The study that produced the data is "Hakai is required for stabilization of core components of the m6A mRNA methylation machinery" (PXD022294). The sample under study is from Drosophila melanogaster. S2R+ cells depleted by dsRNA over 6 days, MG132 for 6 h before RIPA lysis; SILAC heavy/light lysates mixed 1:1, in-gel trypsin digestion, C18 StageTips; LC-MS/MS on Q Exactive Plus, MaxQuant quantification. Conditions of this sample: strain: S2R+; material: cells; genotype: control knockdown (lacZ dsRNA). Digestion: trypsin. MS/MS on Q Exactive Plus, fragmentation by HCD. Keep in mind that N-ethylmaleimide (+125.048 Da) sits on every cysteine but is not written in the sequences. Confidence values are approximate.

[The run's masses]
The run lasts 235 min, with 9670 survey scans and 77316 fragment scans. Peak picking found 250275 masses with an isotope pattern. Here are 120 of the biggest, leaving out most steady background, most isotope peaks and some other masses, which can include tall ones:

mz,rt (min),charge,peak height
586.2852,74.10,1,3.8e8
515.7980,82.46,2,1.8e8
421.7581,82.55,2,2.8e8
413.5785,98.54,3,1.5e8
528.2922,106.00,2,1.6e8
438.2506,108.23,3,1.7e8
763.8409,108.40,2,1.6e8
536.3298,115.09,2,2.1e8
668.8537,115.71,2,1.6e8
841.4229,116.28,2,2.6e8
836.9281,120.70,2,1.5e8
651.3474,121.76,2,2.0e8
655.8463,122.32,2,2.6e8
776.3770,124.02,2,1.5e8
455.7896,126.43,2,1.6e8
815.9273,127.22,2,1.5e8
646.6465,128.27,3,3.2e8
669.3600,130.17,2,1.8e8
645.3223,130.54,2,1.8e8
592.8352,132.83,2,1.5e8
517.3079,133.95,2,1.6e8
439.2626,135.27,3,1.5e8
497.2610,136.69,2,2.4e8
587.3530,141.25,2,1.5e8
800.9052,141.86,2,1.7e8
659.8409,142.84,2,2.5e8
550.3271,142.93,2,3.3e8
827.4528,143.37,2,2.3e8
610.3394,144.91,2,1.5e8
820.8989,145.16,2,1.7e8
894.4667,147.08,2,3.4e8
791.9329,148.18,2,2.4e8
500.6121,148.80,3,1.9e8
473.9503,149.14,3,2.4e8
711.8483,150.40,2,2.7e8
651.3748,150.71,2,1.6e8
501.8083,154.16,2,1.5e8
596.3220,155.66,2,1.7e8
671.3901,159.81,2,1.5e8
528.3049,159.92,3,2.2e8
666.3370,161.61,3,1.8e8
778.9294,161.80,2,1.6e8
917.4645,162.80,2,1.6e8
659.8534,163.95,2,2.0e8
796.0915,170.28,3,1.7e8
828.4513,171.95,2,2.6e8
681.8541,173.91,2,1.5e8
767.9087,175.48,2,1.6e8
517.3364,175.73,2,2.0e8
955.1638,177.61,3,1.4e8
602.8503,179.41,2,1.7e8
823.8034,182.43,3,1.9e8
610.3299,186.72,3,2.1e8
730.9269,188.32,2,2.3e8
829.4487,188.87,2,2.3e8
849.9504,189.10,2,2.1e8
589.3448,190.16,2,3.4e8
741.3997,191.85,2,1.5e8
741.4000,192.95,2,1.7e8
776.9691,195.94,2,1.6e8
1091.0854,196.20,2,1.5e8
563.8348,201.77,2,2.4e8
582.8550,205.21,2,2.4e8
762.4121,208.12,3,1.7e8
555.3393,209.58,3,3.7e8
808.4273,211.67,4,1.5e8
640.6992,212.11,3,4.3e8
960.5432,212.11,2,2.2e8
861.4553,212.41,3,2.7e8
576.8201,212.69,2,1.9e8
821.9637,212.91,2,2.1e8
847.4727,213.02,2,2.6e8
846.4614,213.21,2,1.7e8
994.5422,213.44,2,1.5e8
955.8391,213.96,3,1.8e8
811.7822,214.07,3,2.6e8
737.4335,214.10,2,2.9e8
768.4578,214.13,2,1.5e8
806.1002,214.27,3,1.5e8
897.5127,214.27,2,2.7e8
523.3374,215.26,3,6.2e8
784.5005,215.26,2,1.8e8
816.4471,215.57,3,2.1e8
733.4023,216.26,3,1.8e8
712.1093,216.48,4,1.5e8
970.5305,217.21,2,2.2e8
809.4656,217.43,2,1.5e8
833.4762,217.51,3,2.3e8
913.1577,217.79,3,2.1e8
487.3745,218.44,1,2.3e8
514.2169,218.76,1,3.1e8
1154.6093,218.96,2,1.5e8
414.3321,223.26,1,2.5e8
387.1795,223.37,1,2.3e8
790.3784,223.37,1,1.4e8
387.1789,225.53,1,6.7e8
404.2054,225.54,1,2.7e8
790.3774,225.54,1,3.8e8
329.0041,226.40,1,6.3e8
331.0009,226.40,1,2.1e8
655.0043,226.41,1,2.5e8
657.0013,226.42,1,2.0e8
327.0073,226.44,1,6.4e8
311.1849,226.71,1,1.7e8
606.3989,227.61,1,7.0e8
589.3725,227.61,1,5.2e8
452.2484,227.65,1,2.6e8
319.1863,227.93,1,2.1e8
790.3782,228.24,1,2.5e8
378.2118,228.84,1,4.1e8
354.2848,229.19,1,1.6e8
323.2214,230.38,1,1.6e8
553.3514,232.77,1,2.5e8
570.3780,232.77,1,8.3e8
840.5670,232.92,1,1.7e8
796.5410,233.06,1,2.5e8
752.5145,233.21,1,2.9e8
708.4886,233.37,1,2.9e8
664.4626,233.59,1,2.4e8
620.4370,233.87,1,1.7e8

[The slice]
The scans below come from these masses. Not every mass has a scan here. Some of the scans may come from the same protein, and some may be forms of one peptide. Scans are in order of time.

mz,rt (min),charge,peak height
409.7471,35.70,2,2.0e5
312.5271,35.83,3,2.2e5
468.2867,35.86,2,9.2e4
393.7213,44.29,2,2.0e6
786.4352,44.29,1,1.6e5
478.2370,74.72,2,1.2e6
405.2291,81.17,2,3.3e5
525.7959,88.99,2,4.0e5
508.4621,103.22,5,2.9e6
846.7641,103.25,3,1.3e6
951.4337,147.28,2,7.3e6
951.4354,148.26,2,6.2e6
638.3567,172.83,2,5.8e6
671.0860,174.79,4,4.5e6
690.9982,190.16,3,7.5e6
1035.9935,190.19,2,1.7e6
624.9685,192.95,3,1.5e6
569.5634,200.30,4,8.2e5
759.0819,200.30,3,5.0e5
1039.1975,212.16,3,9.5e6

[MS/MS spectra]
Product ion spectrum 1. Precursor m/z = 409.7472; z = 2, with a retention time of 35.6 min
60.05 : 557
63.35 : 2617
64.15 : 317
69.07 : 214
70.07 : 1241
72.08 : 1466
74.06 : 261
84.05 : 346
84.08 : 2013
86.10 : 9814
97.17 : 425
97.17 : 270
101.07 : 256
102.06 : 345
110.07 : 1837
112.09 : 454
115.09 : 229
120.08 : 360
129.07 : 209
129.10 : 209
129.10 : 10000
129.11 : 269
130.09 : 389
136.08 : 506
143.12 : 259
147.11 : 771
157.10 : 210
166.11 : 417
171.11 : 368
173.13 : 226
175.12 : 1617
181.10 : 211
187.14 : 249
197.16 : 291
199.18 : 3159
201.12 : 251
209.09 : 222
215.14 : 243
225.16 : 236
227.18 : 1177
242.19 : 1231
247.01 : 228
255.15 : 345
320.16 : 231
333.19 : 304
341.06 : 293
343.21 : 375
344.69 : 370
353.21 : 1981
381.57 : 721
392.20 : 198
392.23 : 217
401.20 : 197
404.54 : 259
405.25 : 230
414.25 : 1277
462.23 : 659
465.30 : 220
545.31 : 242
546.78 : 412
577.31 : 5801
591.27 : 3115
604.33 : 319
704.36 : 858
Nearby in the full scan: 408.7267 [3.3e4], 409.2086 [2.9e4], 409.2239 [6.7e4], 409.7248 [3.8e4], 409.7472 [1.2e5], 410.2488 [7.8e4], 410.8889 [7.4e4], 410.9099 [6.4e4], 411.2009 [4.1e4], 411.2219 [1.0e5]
Fragment assignments: 70.07: imm P | 84.08: imm K-NH3 | 86.10: imm L/I | 112.09: imm R-NH3 | 136.08: imm Y | 175.12: y1 | 225.16: b2-NH3 | 242.19: b2 | 255.15: y2-NH3 | 343.21: y3 | 344.69: y6-NH3 2+ | 353.21: y6 2+ | 405.25: b3 | 414.25: y4 | 577.31: y5
Ranking:
* LKYAAPR | 80%
Source protein: Smallminded, isoform A (smid, Q9VS62), if the peptide is right

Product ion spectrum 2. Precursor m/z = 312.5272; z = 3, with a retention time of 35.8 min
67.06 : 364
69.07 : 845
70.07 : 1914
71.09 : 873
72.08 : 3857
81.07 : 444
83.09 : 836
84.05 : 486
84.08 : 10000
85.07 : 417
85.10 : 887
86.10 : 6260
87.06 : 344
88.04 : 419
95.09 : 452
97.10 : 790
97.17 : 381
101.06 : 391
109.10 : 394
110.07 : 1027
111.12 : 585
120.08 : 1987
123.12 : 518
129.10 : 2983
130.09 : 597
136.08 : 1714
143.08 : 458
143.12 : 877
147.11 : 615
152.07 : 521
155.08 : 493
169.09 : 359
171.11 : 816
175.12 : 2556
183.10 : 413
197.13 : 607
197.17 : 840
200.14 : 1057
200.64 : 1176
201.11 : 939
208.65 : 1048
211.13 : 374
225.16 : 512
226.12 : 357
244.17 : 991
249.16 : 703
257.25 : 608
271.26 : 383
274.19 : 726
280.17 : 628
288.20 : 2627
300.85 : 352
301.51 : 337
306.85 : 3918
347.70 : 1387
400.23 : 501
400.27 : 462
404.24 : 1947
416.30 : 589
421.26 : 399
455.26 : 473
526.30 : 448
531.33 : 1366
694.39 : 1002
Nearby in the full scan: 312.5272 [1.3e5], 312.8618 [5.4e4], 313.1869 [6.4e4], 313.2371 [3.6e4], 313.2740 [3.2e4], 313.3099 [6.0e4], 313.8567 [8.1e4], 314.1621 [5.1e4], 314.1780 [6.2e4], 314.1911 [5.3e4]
Fragment assignments: 84.08: imm K-NH3 | 86.10: imm L/I | 88.04: imm D | 136.08: imm Y | 175.12: y1 | 200.14: y3-NH3 2+ | 208.65: y3 2+ | 225.16: b2-NH3 | 288.20: y2 | 306.85: precursor-NH3 3+ | 347.70: y5 2+ | 404.24: y6 2+ | 416.30: y3 | 531.33: y4 | 694.39: y5
Ranking:
* KIYDKLR | 99%
Source protein: Smallminded, isoform A (smid, Q9VS62)

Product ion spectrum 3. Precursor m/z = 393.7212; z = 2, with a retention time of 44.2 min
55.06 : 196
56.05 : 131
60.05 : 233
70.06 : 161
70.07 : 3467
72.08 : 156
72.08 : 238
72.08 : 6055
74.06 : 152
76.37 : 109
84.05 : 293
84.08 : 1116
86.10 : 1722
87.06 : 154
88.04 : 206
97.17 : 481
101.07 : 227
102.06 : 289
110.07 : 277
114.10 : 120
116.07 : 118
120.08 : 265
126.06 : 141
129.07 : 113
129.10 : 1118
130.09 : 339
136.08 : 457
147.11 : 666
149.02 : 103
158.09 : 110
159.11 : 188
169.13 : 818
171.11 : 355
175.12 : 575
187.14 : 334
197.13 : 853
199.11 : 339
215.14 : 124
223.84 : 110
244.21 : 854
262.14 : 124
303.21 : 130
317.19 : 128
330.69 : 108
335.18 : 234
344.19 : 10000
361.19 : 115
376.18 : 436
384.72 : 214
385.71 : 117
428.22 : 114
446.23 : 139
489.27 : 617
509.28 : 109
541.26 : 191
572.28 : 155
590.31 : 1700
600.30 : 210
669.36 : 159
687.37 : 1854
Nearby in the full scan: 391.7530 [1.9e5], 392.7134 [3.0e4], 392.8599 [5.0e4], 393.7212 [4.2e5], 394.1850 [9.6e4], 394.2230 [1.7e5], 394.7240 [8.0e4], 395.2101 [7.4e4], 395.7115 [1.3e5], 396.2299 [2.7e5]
Fragment assignments: 70.07: imm P | 72.08: imm V | 74.06: imm T | 84.08: imm K-NH3 | 86.10: imm L/I | 87.06: imm N | 88.04: imm D | 129.10: y1-H2O | 130.09: y1-NH3 | 147.11: y1 | 169.13: a2 | 171.11: int PT-CO | 187.14: int TL-CO | 197.13: b2 | 199.11: int PT | 215.14: int TL | 262.14: y2 | 335.18: y6-H2O 2+ | 344.19: y6 2+ | 376.18: y3 | 384.72: precursor-H2O 2+ | 489.27: y4 | 541.26: int PTLND | 590.31: y5 | 669.36: y6-H2O | 687.37: y6
Ranking:
* VPTLNDK | 99%
Source protein: Smallminded, isoform A (smid, Q9VS62)

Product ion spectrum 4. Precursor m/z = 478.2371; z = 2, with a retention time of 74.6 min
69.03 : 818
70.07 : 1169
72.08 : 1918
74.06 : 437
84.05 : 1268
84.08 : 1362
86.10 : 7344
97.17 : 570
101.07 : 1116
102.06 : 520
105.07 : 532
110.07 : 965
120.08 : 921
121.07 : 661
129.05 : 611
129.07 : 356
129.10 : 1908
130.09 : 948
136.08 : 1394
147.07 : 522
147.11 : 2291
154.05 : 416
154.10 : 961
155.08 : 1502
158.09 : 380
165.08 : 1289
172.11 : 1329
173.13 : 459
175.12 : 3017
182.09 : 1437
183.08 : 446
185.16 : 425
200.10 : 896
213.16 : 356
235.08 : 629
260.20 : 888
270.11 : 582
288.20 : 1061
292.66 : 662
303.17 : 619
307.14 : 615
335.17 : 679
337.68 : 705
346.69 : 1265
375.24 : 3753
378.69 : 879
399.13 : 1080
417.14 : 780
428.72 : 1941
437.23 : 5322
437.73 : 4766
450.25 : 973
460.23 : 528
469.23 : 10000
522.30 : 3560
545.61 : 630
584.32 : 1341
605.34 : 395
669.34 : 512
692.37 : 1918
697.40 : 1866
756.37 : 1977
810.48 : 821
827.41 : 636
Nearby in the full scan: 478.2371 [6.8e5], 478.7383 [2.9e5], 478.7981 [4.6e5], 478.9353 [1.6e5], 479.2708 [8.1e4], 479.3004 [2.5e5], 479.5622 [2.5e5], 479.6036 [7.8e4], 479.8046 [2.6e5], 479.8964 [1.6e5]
Fragment assignments: 84.05: imm Q-NH3 | 86.10: imm L/I | 101.07: a1 | 120.08: imm F | 158.09: y1-NH3 | 172.11: a2 | 175.12: y1 | 182.09: b2-H2O | 183.08: b2-NH3 | 200.10: b2 | 235.08: int SM[+15.9949] | 270.11: b3-NH3 | 288.20: y2 | 303.17: y5-CH4SO 2+ | 335.17: y5 2+ | 346.69: y6-CH4SO 2+ | 375.24: y3 | 378.69: y6 2+ | 417.14: b4-NH3 | 469.23: precursor-H2O 2+ | 522.30: y4 | 605.34: y5-CH4SO | 669.34: y5 | 692.37: y6-CH4SO | 756.37: y6 | 827.41: y7
Ranking:
* QASM[+15.9949]FSLR | 99%
Source protein: Smallminded, isoform A (smid, Q9VS62)

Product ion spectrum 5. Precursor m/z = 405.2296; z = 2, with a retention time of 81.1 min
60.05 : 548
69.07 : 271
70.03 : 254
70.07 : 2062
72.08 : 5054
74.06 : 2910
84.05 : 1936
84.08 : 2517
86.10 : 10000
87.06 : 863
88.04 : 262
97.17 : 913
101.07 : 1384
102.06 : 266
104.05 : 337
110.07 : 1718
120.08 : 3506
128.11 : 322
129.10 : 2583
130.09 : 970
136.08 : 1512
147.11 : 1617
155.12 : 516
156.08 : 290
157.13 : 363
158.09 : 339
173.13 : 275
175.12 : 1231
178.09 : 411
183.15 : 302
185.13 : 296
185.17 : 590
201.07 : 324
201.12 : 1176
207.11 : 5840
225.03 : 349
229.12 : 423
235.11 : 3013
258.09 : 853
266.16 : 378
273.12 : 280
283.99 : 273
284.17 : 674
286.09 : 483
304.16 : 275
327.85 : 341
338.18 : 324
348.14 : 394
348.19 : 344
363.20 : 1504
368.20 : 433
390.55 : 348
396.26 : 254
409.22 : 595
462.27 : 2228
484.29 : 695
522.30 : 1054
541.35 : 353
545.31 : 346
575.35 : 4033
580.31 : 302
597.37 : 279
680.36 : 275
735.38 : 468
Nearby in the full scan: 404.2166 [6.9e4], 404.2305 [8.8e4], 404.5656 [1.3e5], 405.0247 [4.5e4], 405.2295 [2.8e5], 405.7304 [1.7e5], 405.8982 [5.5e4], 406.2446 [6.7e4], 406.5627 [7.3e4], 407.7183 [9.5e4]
Fragment assignments: none made
Ranking: no reliable match

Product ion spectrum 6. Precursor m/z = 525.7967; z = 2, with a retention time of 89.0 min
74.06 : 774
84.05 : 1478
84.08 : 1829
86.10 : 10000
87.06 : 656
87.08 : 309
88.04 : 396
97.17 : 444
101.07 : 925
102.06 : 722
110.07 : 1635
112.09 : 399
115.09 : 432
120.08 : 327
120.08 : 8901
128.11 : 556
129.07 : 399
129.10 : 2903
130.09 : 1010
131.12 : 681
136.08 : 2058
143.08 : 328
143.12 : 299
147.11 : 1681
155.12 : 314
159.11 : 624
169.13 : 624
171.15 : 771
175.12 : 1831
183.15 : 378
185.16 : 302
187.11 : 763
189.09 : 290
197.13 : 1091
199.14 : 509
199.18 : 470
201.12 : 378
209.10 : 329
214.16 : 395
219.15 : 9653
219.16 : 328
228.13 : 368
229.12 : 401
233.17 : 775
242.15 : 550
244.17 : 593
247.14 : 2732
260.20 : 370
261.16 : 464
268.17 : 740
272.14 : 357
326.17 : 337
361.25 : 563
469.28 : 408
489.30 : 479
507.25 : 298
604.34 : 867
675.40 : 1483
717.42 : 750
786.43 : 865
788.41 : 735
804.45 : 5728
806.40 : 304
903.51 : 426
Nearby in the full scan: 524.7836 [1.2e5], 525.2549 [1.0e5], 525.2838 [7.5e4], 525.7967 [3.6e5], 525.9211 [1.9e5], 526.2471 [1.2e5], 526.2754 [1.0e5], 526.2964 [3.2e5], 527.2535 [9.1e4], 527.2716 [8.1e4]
Fragment assignments: 74.06: imm T | 84.05: imm E-H2O | 84.08: imm K-NH3 | 86.10: imm L/I | 101.07: imm Q | 102.06: imm E | 120.08: imm F | 129.10: y1-H2O | 130.09: y1-NH3 | 147.11: y1 | 159.11: int SV-CO | 187.11: int SV | 201.12: int VE-CO | 219.15: a2 | 228.13: int VQ | 229.12: int VE | 247.14: b2 | 260.20: y2 | 361.25: y3 | 489.30: y4 | 675.40: y6 | 786.43: y7-H2O | 804.45: y7 | 903.51: y8
Ranking:
* FVESVQTLK | 99%
Source protein: Alsin homolog (Als2, Q9VNZ8)

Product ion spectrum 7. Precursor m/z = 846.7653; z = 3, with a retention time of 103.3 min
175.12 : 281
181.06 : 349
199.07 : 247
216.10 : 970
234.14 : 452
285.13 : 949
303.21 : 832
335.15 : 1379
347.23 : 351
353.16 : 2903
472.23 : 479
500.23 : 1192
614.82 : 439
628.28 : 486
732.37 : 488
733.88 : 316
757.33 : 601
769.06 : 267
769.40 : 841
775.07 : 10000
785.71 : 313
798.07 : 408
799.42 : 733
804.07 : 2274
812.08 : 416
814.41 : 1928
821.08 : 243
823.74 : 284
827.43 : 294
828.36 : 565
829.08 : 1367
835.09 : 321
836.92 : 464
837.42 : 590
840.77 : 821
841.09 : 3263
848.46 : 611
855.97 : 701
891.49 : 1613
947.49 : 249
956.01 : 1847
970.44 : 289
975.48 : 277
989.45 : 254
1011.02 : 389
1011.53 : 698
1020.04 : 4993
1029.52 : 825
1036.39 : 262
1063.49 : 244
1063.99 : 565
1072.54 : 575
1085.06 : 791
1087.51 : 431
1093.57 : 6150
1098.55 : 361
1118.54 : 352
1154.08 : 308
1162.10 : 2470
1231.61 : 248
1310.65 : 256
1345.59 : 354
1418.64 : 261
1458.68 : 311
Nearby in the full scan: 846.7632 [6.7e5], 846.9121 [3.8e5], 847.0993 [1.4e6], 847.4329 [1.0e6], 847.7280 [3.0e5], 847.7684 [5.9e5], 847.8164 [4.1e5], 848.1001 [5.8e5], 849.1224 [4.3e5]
Fragment assignments: 199.07: b2-NH3 | 216.10: b2 | 285.13: int HF | 303.21: y2 | 335.15: b3-H2O | 353.16: b3 | 472.23: a4 | 500.23: b4 | 614.82: y10 2+ | 628.28: b5 | 733.88: b12 2+ | 757.33: b6 | 775.07: y19 3+ | 799.42: y13 2+ | 828.36: b7 | 841.09: precursor-NH3 3+ | 855.97: y14 2+ | 891.49: y15 2+ | 947.49: y16-NH3 2+ | 956.01: y16 2+ | 975.48: y8 | 1011.53: y17-NH3 2+ | 1020.04: y17 2+ | 1072.54: y9 | 1085.06: y18-NH3 2+ | 1093.57: y18 2+ | 1118.54: b19 2+ | 1162.10: y19 2+ | 1310.65: b11
Ranking:
* SQHFQEALQQLRPSVNEQDRK | 99%
Source protein: Smallminded, isoform A (smid, Q9VS62)

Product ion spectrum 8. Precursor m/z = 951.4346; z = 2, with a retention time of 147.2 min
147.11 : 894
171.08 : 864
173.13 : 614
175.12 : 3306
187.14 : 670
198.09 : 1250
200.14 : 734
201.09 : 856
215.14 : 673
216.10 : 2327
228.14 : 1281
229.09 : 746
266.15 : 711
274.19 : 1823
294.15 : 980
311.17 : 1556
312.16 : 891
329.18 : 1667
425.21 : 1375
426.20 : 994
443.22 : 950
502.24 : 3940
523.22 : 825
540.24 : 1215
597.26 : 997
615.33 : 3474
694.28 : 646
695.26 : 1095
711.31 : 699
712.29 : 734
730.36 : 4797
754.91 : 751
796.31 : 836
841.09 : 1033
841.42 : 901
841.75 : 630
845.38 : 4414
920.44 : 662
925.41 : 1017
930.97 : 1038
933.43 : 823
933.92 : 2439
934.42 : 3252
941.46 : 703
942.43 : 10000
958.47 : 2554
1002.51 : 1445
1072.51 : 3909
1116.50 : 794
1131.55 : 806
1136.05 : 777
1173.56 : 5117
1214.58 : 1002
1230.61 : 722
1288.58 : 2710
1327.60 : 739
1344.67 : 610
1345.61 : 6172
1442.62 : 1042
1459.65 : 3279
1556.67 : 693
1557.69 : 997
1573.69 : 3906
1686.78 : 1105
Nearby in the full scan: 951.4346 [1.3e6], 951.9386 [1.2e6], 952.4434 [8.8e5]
Fragment assignments: 175.12: y1 | 198.09: b2-H2O | 200.14: int LN-CO | 216.10: b2 | 228.14: int LN | 229.09: int NN | 274.19: y2 | 311.17: b3-H2O | 312.16: b3-NH3 | 329.18: b3 | 425.21: b4-H2O | 426.20: b4-NH3 | 443.22: b4 | 502.24: y3 | 540.24: b5-NH3 | 597.26: b6-NH3 | 615.33: y4 | 711.31: b7-H2O | 712.29: b7-NH3 | 730.36: y5 | 845.38: y6 | 942.43: precursor-H2O 2+ | 958.47: y7 | 1072.51: y8 | 1173.56: y9 | 1288.58: y10 | 1327.60: y11-H2O | 1345.61: y11 | 1442.62: y12-NH3 | 1459.65: y12 | 1556.67: y13-NH3 | 1573.69: y13 | 1686.78: y14
Ranking:
* QSLNNGDTNLDDLCVR | 99%
Source protein: Smallminded, isoform A (smid, Q9VS62)

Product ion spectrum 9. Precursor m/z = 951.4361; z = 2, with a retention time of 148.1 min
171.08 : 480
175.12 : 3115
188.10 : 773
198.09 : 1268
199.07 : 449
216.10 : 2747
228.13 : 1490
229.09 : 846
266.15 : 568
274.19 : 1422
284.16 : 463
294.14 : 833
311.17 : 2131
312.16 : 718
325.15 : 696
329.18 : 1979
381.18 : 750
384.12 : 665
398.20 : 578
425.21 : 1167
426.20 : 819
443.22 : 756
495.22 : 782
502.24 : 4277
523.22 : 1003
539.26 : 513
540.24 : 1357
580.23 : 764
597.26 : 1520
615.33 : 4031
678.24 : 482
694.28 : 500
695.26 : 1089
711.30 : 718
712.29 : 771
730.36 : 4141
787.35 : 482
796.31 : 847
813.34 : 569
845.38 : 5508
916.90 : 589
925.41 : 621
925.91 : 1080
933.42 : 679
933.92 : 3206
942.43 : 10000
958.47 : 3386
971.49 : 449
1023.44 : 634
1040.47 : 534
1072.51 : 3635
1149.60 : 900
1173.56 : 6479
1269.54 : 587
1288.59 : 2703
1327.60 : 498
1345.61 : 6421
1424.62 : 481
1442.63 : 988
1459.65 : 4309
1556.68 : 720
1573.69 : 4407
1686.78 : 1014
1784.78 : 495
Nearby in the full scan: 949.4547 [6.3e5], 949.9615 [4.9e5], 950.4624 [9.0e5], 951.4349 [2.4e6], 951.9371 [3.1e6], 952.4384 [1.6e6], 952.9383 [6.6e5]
Same precursor as scan 8. The peaks in common include that scan's y7, y8, y9, y10, y11, y12, y13 and y14.
Fragment assignments: 175.12: y1 | 188.10: a2 | 198.09: b2-H2O | 199.07: b2-NH3 | 216.10: b2 | 228.13: int LN | 229.09: int NN | 274.19: y2 | 311.17: b3-H2O | 312.16: b3-NH3 | 329.18: b3 | 425.21: b4-H2O | 426.20: b4-NH3 | 443.22: b4 | 502.24: y3 | 539.26: b5-H2O | 540.24: b5-NH3 | 597.26: b6-NH3 | 615.33: y4 | 711.30: b7-H2O | 712.29: b7-NH3 | 730.36: y5 | 787.35: y13 2+ | 813.34: b8-NH3 | 845.38: y6 | 942.43: precursor-H2O 2+ | 958.47: y7 | 1040.47: b10-NH3 | 1072.51: y8 | 1173.56: y9 | 1269.54: b12-H2O | 1288.59: y10 | 1327.60: y11-H2O | 1345.61: y11 | 1442.63: y12-NH3 | 1459.65: y12 | 1556.68: y13-NH3 | 1573.69: y13 | 1686.78: y14
Ranking:
* QSLNNGDTNLDDLCVR | 99%
Source protein: Smallminded, isoform A (smid, Q9VS62)

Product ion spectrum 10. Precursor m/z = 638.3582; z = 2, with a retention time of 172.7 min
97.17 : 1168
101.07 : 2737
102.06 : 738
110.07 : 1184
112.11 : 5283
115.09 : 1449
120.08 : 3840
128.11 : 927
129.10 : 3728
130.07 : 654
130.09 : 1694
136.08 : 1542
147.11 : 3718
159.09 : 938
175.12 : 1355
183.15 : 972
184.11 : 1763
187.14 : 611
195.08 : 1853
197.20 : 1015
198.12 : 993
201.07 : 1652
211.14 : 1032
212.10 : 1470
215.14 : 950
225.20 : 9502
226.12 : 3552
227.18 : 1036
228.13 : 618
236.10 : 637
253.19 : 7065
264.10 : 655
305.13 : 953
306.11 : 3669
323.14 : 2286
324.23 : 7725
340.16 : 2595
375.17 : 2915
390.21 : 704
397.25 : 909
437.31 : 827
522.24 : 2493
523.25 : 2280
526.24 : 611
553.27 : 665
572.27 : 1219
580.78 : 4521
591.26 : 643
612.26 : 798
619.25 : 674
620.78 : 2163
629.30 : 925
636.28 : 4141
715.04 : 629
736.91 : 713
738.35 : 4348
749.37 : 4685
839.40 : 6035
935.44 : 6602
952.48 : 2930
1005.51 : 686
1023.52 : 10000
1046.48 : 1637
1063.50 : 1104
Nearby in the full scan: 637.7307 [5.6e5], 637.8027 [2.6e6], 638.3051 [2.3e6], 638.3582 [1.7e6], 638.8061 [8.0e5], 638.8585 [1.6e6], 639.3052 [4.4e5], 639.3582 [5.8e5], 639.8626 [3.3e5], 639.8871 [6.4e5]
Fragment assignments: 102.06: imm E | 110.07: imm H | 129.10: y1-H2O | 130.09: y1-NH3 | 147.11: y1 | 227.18: b2 | 324.23: b3 | 437.31: b4 | 839.40: y6 | 952.48: y7
Ranking:
* LLPIVEHCVK | 30%
Source protein: Queuine tRNA-ribosyltransferase accessory subunit 2 (CG3434, Q9VSZ6), if the peptide is right
Likely also present: NPQWLNFCK/2 at m/z 637.80, with 212.10: b2 | 340.16: b3 | 375.17: y2 | 522.24: y3 | 526.24: b4 | 636.28: y4 | 749.37: y5 | 935.44: y6 | 1063.50: y7

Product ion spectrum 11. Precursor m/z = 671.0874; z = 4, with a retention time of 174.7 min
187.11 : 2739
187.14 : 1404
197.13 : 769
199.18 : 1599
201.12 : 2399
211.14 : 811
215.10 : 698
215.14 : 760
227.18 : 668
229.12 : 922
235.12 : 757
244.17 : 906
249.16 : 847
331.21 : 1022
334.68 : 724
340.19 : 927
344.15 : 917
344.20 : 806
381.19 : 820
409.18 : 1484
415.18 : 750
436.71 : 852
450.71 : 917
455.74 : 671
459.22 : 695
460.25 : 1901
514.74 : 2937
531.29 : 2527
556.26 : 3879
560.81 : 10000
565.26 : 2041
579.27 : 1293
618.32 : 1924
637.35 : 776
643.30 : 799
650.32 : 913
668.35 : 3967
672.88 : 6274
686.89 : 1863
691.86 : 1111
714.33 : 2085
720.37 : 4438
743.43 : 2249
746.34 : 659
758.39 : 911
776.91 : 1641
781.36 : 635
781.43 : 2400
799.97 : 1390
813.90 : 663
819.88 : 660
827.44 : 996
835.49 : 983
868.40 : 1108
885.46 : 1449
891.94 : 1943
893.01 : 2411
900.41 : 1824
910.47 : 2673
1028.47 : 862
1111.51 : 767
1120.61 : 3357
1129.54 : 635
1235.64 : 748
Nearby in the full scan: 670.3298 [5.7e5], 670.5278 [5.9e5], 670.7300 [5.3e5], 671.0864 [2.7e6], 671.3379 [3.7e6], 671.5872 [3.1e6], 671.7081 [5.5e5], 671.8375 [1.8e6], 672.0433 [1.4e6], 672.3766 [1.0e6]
Fragment assignments: 187.11: a2 | 187.14: int TL-CO | 197.13: int TL-H2O | 211.14: int PL | 215.10: b2 | 215.14: int TL | 235.12: int HP | 331.21: y3 | 334.68: y6 2+ | 340.19: int PLE | 381.19: a4 | 409.18: b4 | 450.71: b8 2+ | 455.74: y8 2+ | 460.25: y4 | 514.74: b9 2+ | 531.29: y5 | 556.26: b10-H2O 2+ | 560.81: y10 2+ | 565.26: b10 2+ | 618.32: y11 2+ | 643.30: b6 | 650.32: b12 2+ | 668.35: y6 | 691.86: y12 2+ | 714.33: b7 | 720.37: y13 2+ | 758.39: y20 3+ | 776.91: y14 2+ | 781.36: b14 2+ | 781.43: y7 | 827.44: y15 2+ | 900.41: b8 | 910.47: y8 | 1028.47: b9 | 1111.51: b10-H2O | 1120.61: y10 | 1235.64: y11
Ranking:
* DVGHPHAWQTLGFDPLELHAEGVR | 99%
Source protein: Alsin homolog (Als2, Q9VNZ8)

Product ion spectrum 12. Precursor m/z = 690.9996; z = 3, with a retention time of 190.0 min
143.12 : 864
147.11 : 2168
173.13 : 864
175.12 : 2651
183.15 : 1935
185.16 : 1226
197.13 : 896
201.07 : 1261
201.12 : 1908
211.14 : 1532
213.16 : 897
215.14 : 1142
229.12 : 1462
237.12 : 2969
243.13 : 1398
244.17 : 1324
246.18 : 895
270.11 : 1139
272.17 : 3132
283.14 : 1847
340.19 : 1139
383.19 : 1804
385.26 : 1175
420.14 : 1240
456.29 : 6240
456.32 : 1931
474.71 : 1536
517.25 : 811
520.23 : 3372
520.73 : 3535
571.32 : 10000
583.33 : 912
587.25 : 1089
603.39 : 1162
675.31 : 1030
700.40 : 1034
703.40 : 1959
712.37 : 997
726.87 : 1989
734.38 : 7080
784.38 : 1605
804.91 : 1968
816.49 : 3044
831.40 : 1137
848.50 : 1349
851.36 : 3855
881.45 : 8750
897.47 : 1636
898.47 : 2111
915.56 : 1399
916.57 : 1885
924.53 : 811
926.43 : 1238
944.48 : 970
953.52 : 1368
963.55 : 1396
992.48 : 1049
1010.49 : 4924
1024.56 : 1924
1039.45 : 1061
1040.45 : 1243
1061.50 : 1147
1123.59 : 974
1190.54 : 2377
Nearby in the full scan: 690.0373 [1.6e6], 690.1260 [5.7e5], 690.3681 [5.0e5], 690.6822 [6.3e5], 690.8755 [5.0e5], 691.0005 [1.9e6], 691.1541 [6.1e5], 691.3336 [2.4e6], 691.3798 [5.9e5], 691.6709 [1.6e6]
Fragment assignments: 175.12: y1 | 183.15: int PL-CO | 211.14: int PL | 215.14: int LE-CO | 237.12: a2 | 243.13: int LE | 272.17: y2 | 340.19: int PLE | 385.26: y3 | 456.29: y4 | 474.71: b7 2+ | 571.32: y5 | 587.25: int KTEC | 734.38: y6 | 851.36: b6 | 881.45: y7 | 992.48: y8-H2O | 1010.49: y8 | 1061.50: b8 | 1190.54: b9
Ranking:
* TYKTECPLEFYDALPR | 90%
Source protein: Endoribonuclease Dcr-2 (Dcr-2, A1ZAW0)

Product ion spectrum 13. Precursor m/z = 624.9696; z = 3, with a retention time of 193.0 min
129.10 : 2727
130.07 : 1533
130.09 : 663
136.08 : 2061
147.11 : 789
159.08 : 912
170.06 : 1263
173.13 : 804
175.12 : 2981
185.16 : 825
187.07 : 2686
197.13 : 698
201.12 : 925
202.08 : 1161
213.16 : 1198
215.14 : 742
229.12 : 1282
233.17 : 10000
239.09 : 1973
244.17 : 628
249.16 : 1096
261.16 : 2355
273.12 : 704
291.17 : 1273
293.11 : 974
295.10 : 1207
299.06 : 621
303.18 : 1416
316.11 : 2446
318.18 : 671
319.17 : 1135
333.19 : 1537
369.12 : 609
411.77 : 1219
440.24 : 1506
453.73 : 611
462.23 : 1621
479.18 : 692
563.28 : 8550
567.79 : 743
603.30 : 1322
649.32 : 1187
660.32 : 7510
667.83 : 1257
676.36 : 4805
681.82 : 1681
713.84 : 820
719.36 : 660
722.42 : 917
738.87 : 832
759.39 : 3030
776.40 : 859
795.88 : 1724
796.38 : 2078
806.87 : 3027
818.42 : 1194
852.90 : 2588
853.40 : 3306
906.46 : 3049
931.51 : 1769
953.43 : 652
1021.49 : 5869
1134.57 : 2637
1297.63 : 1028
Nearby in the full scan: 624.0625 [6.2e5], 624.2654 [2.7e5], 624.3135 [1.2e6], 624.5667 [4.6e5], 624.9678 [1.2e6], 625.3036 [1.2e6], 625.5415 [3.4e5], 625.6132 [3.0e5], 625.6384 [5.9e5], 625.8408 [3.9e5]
Fragment assignments: 136.08: imm Y | 159.08: int GE-CO | 175.12: y1 | 187.07: int GE | 201.12: int LD-CO | 229.12: int LD | 233.17: a2 | 261.16: b2 | 293.11: int EY | 303.18: y2 | 316.11: int GEE | 318.18: b3 | 440.24: y3 | 453.73: y7 2+ | 479.18: int GEEY | 567.79: y9 2+ | 603.30: y4 | 649.32: y10 2+ | 660.32: y5 | 713.84: y11 2+ | 759.39: y6 | 806.87: y13 2+ | 906.46: y7 | 1021.49: y8 | 1134.57: y9 | 1297.63: y10
Ranking:
* FLGEEYLDFVGYHQR | 99%
Source protein: RE35255p (Dmel\CG14646, Q9VN16)
Likely also present: SNATDATSHHVAGIIDNIITEASR/4 at m/z 624.06, with 202.08: b2 | 273.12: b3 | 333.19: y3 | 462.23: y4 | 563.28: y5 | 676.36: y6

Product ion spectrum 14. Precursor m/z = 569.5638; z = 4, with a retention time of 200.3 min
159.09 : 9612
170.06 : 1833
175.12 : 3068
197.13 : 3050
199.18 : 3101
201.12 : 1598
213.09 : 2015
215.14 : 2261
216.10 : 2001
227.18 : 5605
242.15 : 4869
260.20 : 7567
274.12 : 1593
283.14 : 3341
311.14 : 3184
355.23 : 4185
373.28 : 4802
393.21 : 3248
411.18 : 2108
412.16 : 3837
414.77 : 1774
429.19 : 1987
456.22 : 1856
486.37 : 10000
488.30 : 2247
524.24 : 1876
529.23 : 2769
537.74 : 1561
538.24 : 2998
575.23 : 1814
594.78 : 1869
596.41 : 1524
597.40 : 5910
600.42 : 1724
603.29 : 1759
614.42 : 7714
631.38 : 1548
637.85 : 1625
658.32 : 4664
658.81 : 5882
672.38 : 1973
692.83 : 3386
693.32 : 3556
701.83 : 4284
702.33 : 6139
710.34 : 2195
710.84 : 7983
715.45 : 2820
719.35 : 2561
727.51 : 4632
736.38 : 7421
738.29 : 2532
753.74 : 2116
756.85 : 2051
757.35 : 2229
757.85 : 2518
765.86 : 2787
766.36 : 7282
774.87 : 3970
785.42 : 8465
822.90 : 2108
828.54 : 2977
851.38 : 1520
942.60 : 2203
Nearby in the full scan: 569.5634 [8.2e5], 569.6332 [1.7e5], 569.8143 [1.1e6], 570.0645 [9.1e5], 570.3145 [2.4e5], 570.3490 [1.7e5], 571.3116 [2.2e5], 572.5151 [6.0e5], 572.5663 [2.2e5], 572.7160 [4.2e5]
Fragment assignments: 199.18: int LL-CO | 201.12: int LS | 216.10: int QS | 227.18: int LL | 242.15: int LQ | 260.20: y2 | 274.12: b2-H2O | 355.23: int LQL | 373.28: y3 | 411.18: b3-H2O | 412.16: b3-NH3 | 429.19: b3 | 486.37: y4 | 537.74: b8-H2O 2+ | 538.24: b8-NH3 2+ | 575.23: b4-NH3 | 594.78: b9-NH3 2+ | 597.40: y5-NH3 | 603.29: b9 2+ | 614.42: y5 | 658.32: b10-H2O 2+ | 658.81: b10-NH3 2+ | 701.83: b11-H2O 2+ | 702.33: b11-NH3 2+ | 710.84: b11 2+ | 727.51: y6 | 738.29: b5-NH3 | 765.86: b12-H2O 2+ | 766.36: b12-NH3 2+ | 774.87: b12 2+ | 822.90: b13-NH3 2+ | 851.38: b6-NH3 | 942.60: y8
Ranking:
* QYHYYLSHLQSQLQLLLK | 99%
Source protein: Alsin homolog (Als2, Q9VNZ8)

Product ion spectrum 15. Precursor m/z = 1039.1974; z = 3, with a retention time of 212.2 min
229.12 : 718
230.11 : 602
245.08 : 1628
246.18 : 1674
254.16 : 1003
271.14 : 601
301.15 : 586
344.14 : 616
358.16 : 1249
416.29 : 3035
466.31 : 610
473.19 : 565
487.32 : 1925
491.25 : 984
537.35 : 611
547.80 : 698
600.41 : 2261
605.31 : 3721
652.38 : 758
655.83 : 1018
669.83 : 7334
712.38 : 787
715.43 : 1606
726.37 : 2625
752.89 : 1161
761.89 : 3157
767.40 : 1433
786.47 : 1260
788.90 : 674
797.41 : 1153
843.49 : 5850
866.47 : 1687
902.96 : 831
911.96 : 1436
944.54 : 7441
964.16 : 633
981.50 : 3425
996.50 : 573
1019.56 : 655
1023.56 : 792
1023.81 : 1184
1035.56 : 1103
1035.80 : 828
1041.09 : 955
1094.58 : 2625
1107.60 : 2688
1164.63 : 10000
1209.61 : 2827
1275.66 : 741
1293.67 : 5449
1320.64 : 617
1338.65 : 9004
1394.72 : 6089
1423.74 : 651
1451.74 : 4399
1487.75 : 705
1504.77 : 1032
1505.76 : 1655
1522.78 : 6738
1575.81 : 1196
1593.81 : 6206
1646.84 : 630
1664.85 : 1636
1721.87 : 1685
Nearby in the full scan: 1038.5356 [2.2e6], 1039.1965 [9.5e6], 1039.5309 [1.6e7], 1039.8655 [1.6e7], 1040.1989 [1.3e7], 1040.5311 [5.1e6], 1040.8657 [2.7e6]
Fragment assignments: 229.12: int DL | 230.11: int QT | 245.08: int DE | 246.18: y2 | 254.16: b2 | 271.14: int AAQ | 301.15: int AQT | 344.14: int DLD | 358.16: int LDE | 416.29: y4 | 466.31: b4 | 473.19: int DLDE | 487.32: y5 | 491.25: b9 2+ | 537.35: b5 | 547.80: b10 2+ | 600.41: y6 | 605.31: b11 2+ | 652.38: b6 | 669.83: b12 2+ | 715.43: y7 | 726.37: b13 2+ | 752.89: b14-H2O 2+ | 761.89: b14 2+ | 767.40: b7 | 786.47: y8 | 788.90: b15-NH3 2+ | 797.41: b15 2+ | 843.49: y9 | 866.47: b8 | 902.96: b17-H2O 2+ | 911.96: b17 2+ | 944.54: y10 | 981.50: b9 | 1094.58: b10 | 1107.60: y11 | 1164.63: y12 | 1209.61: b11 | 1275.66: y13-H2O | 1293.67: y13 | 1320.64: b12-H2O | 1338.65: b12 | 1394.72: y14 | 1423.74: a13 | 1451.74: b13 | 1504.77: b14-H2O | 1505.76: b14-NH3 | 1522.78: b14 | 1575.81: b15-H2O | 1593.81: b15 | 1646.84: y17-H2O | 1664.85: y17 | 1721.87: b16
Ranking:
* RPVLADDVDLDEIAAQTEGYTGADLAGLVK | 99%
Source protein: Smallminded, isoform A (smid, Q9VS62)

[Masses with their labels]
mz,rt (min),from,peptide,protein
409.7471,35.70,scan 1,LKYAAPR (uncertain),"smid, if the peptide is right"
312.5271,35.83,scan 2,KIYDKLR,smid
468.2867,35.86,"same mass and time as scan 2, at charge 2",KIYDKLR,smid
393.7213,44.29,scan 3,VPTLNDK,smid
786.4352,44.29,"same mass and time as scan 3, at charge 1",VPTLNDK,smid
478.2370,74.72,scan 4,QASM[+15.9949]FSLR,smid
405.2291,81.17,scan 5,unlabelled,-
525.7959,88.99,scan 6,FVESVQTLK,Als2
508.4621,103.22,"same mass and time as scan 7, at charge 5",SQHFQEALQQLRPSVNEQDRK,smid
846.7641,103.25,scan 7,SQHFQEALQQLRPSVNEQDRK,smid
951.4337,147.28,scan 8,QSLNNGDTNLDDLCVR,smid
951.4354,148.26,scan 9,QSLNNGDTNLDDLCVR,smid
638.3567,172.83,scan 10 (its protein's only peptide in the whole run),LLPIVEHCVK (only a guess),"CG3434, if the peptide is right (rests on one peptide)"
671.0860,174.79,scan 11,DVGHPHAWQTLGFDPLELHAEGVR,Als2
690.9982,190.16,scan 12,TYKTECPLEFYDALPR,Dcr-2
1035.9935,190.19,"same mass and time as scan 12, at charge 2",TYKTECPLEFYDALPR,Dcr-2
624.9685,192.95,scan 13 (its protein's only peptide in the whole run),FLGEEYLDFVGYHQR,RE35255p (Q9VN16) (rests on one peptide)
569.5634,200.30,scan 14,QYHYYLSHLQSQLQLLLK,Als2
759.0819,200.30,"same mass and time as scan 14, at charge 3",QYHYYLSHLQSQLQLLLK,Als2
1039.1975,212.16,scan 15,RPVLADDVDLDEIAAQTEGYTGADLAGLVK,smid

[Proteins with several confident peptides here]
- Scans 2, 3, 4, 7, 8, 9 and 15: 6 peptides of Smallminded, isoform A (smid, Q9VS62). These scans cover residues 850-930 and 938-944 of its 944 residues. Scan 1 may belong here too.
- Scans 6, 11 and 14: 3 peptides of Alsin homolog (Als2, Q9VNZ8). These scans cover residues 115-138, 422-439 and 1373-1381 of its 1486 residues.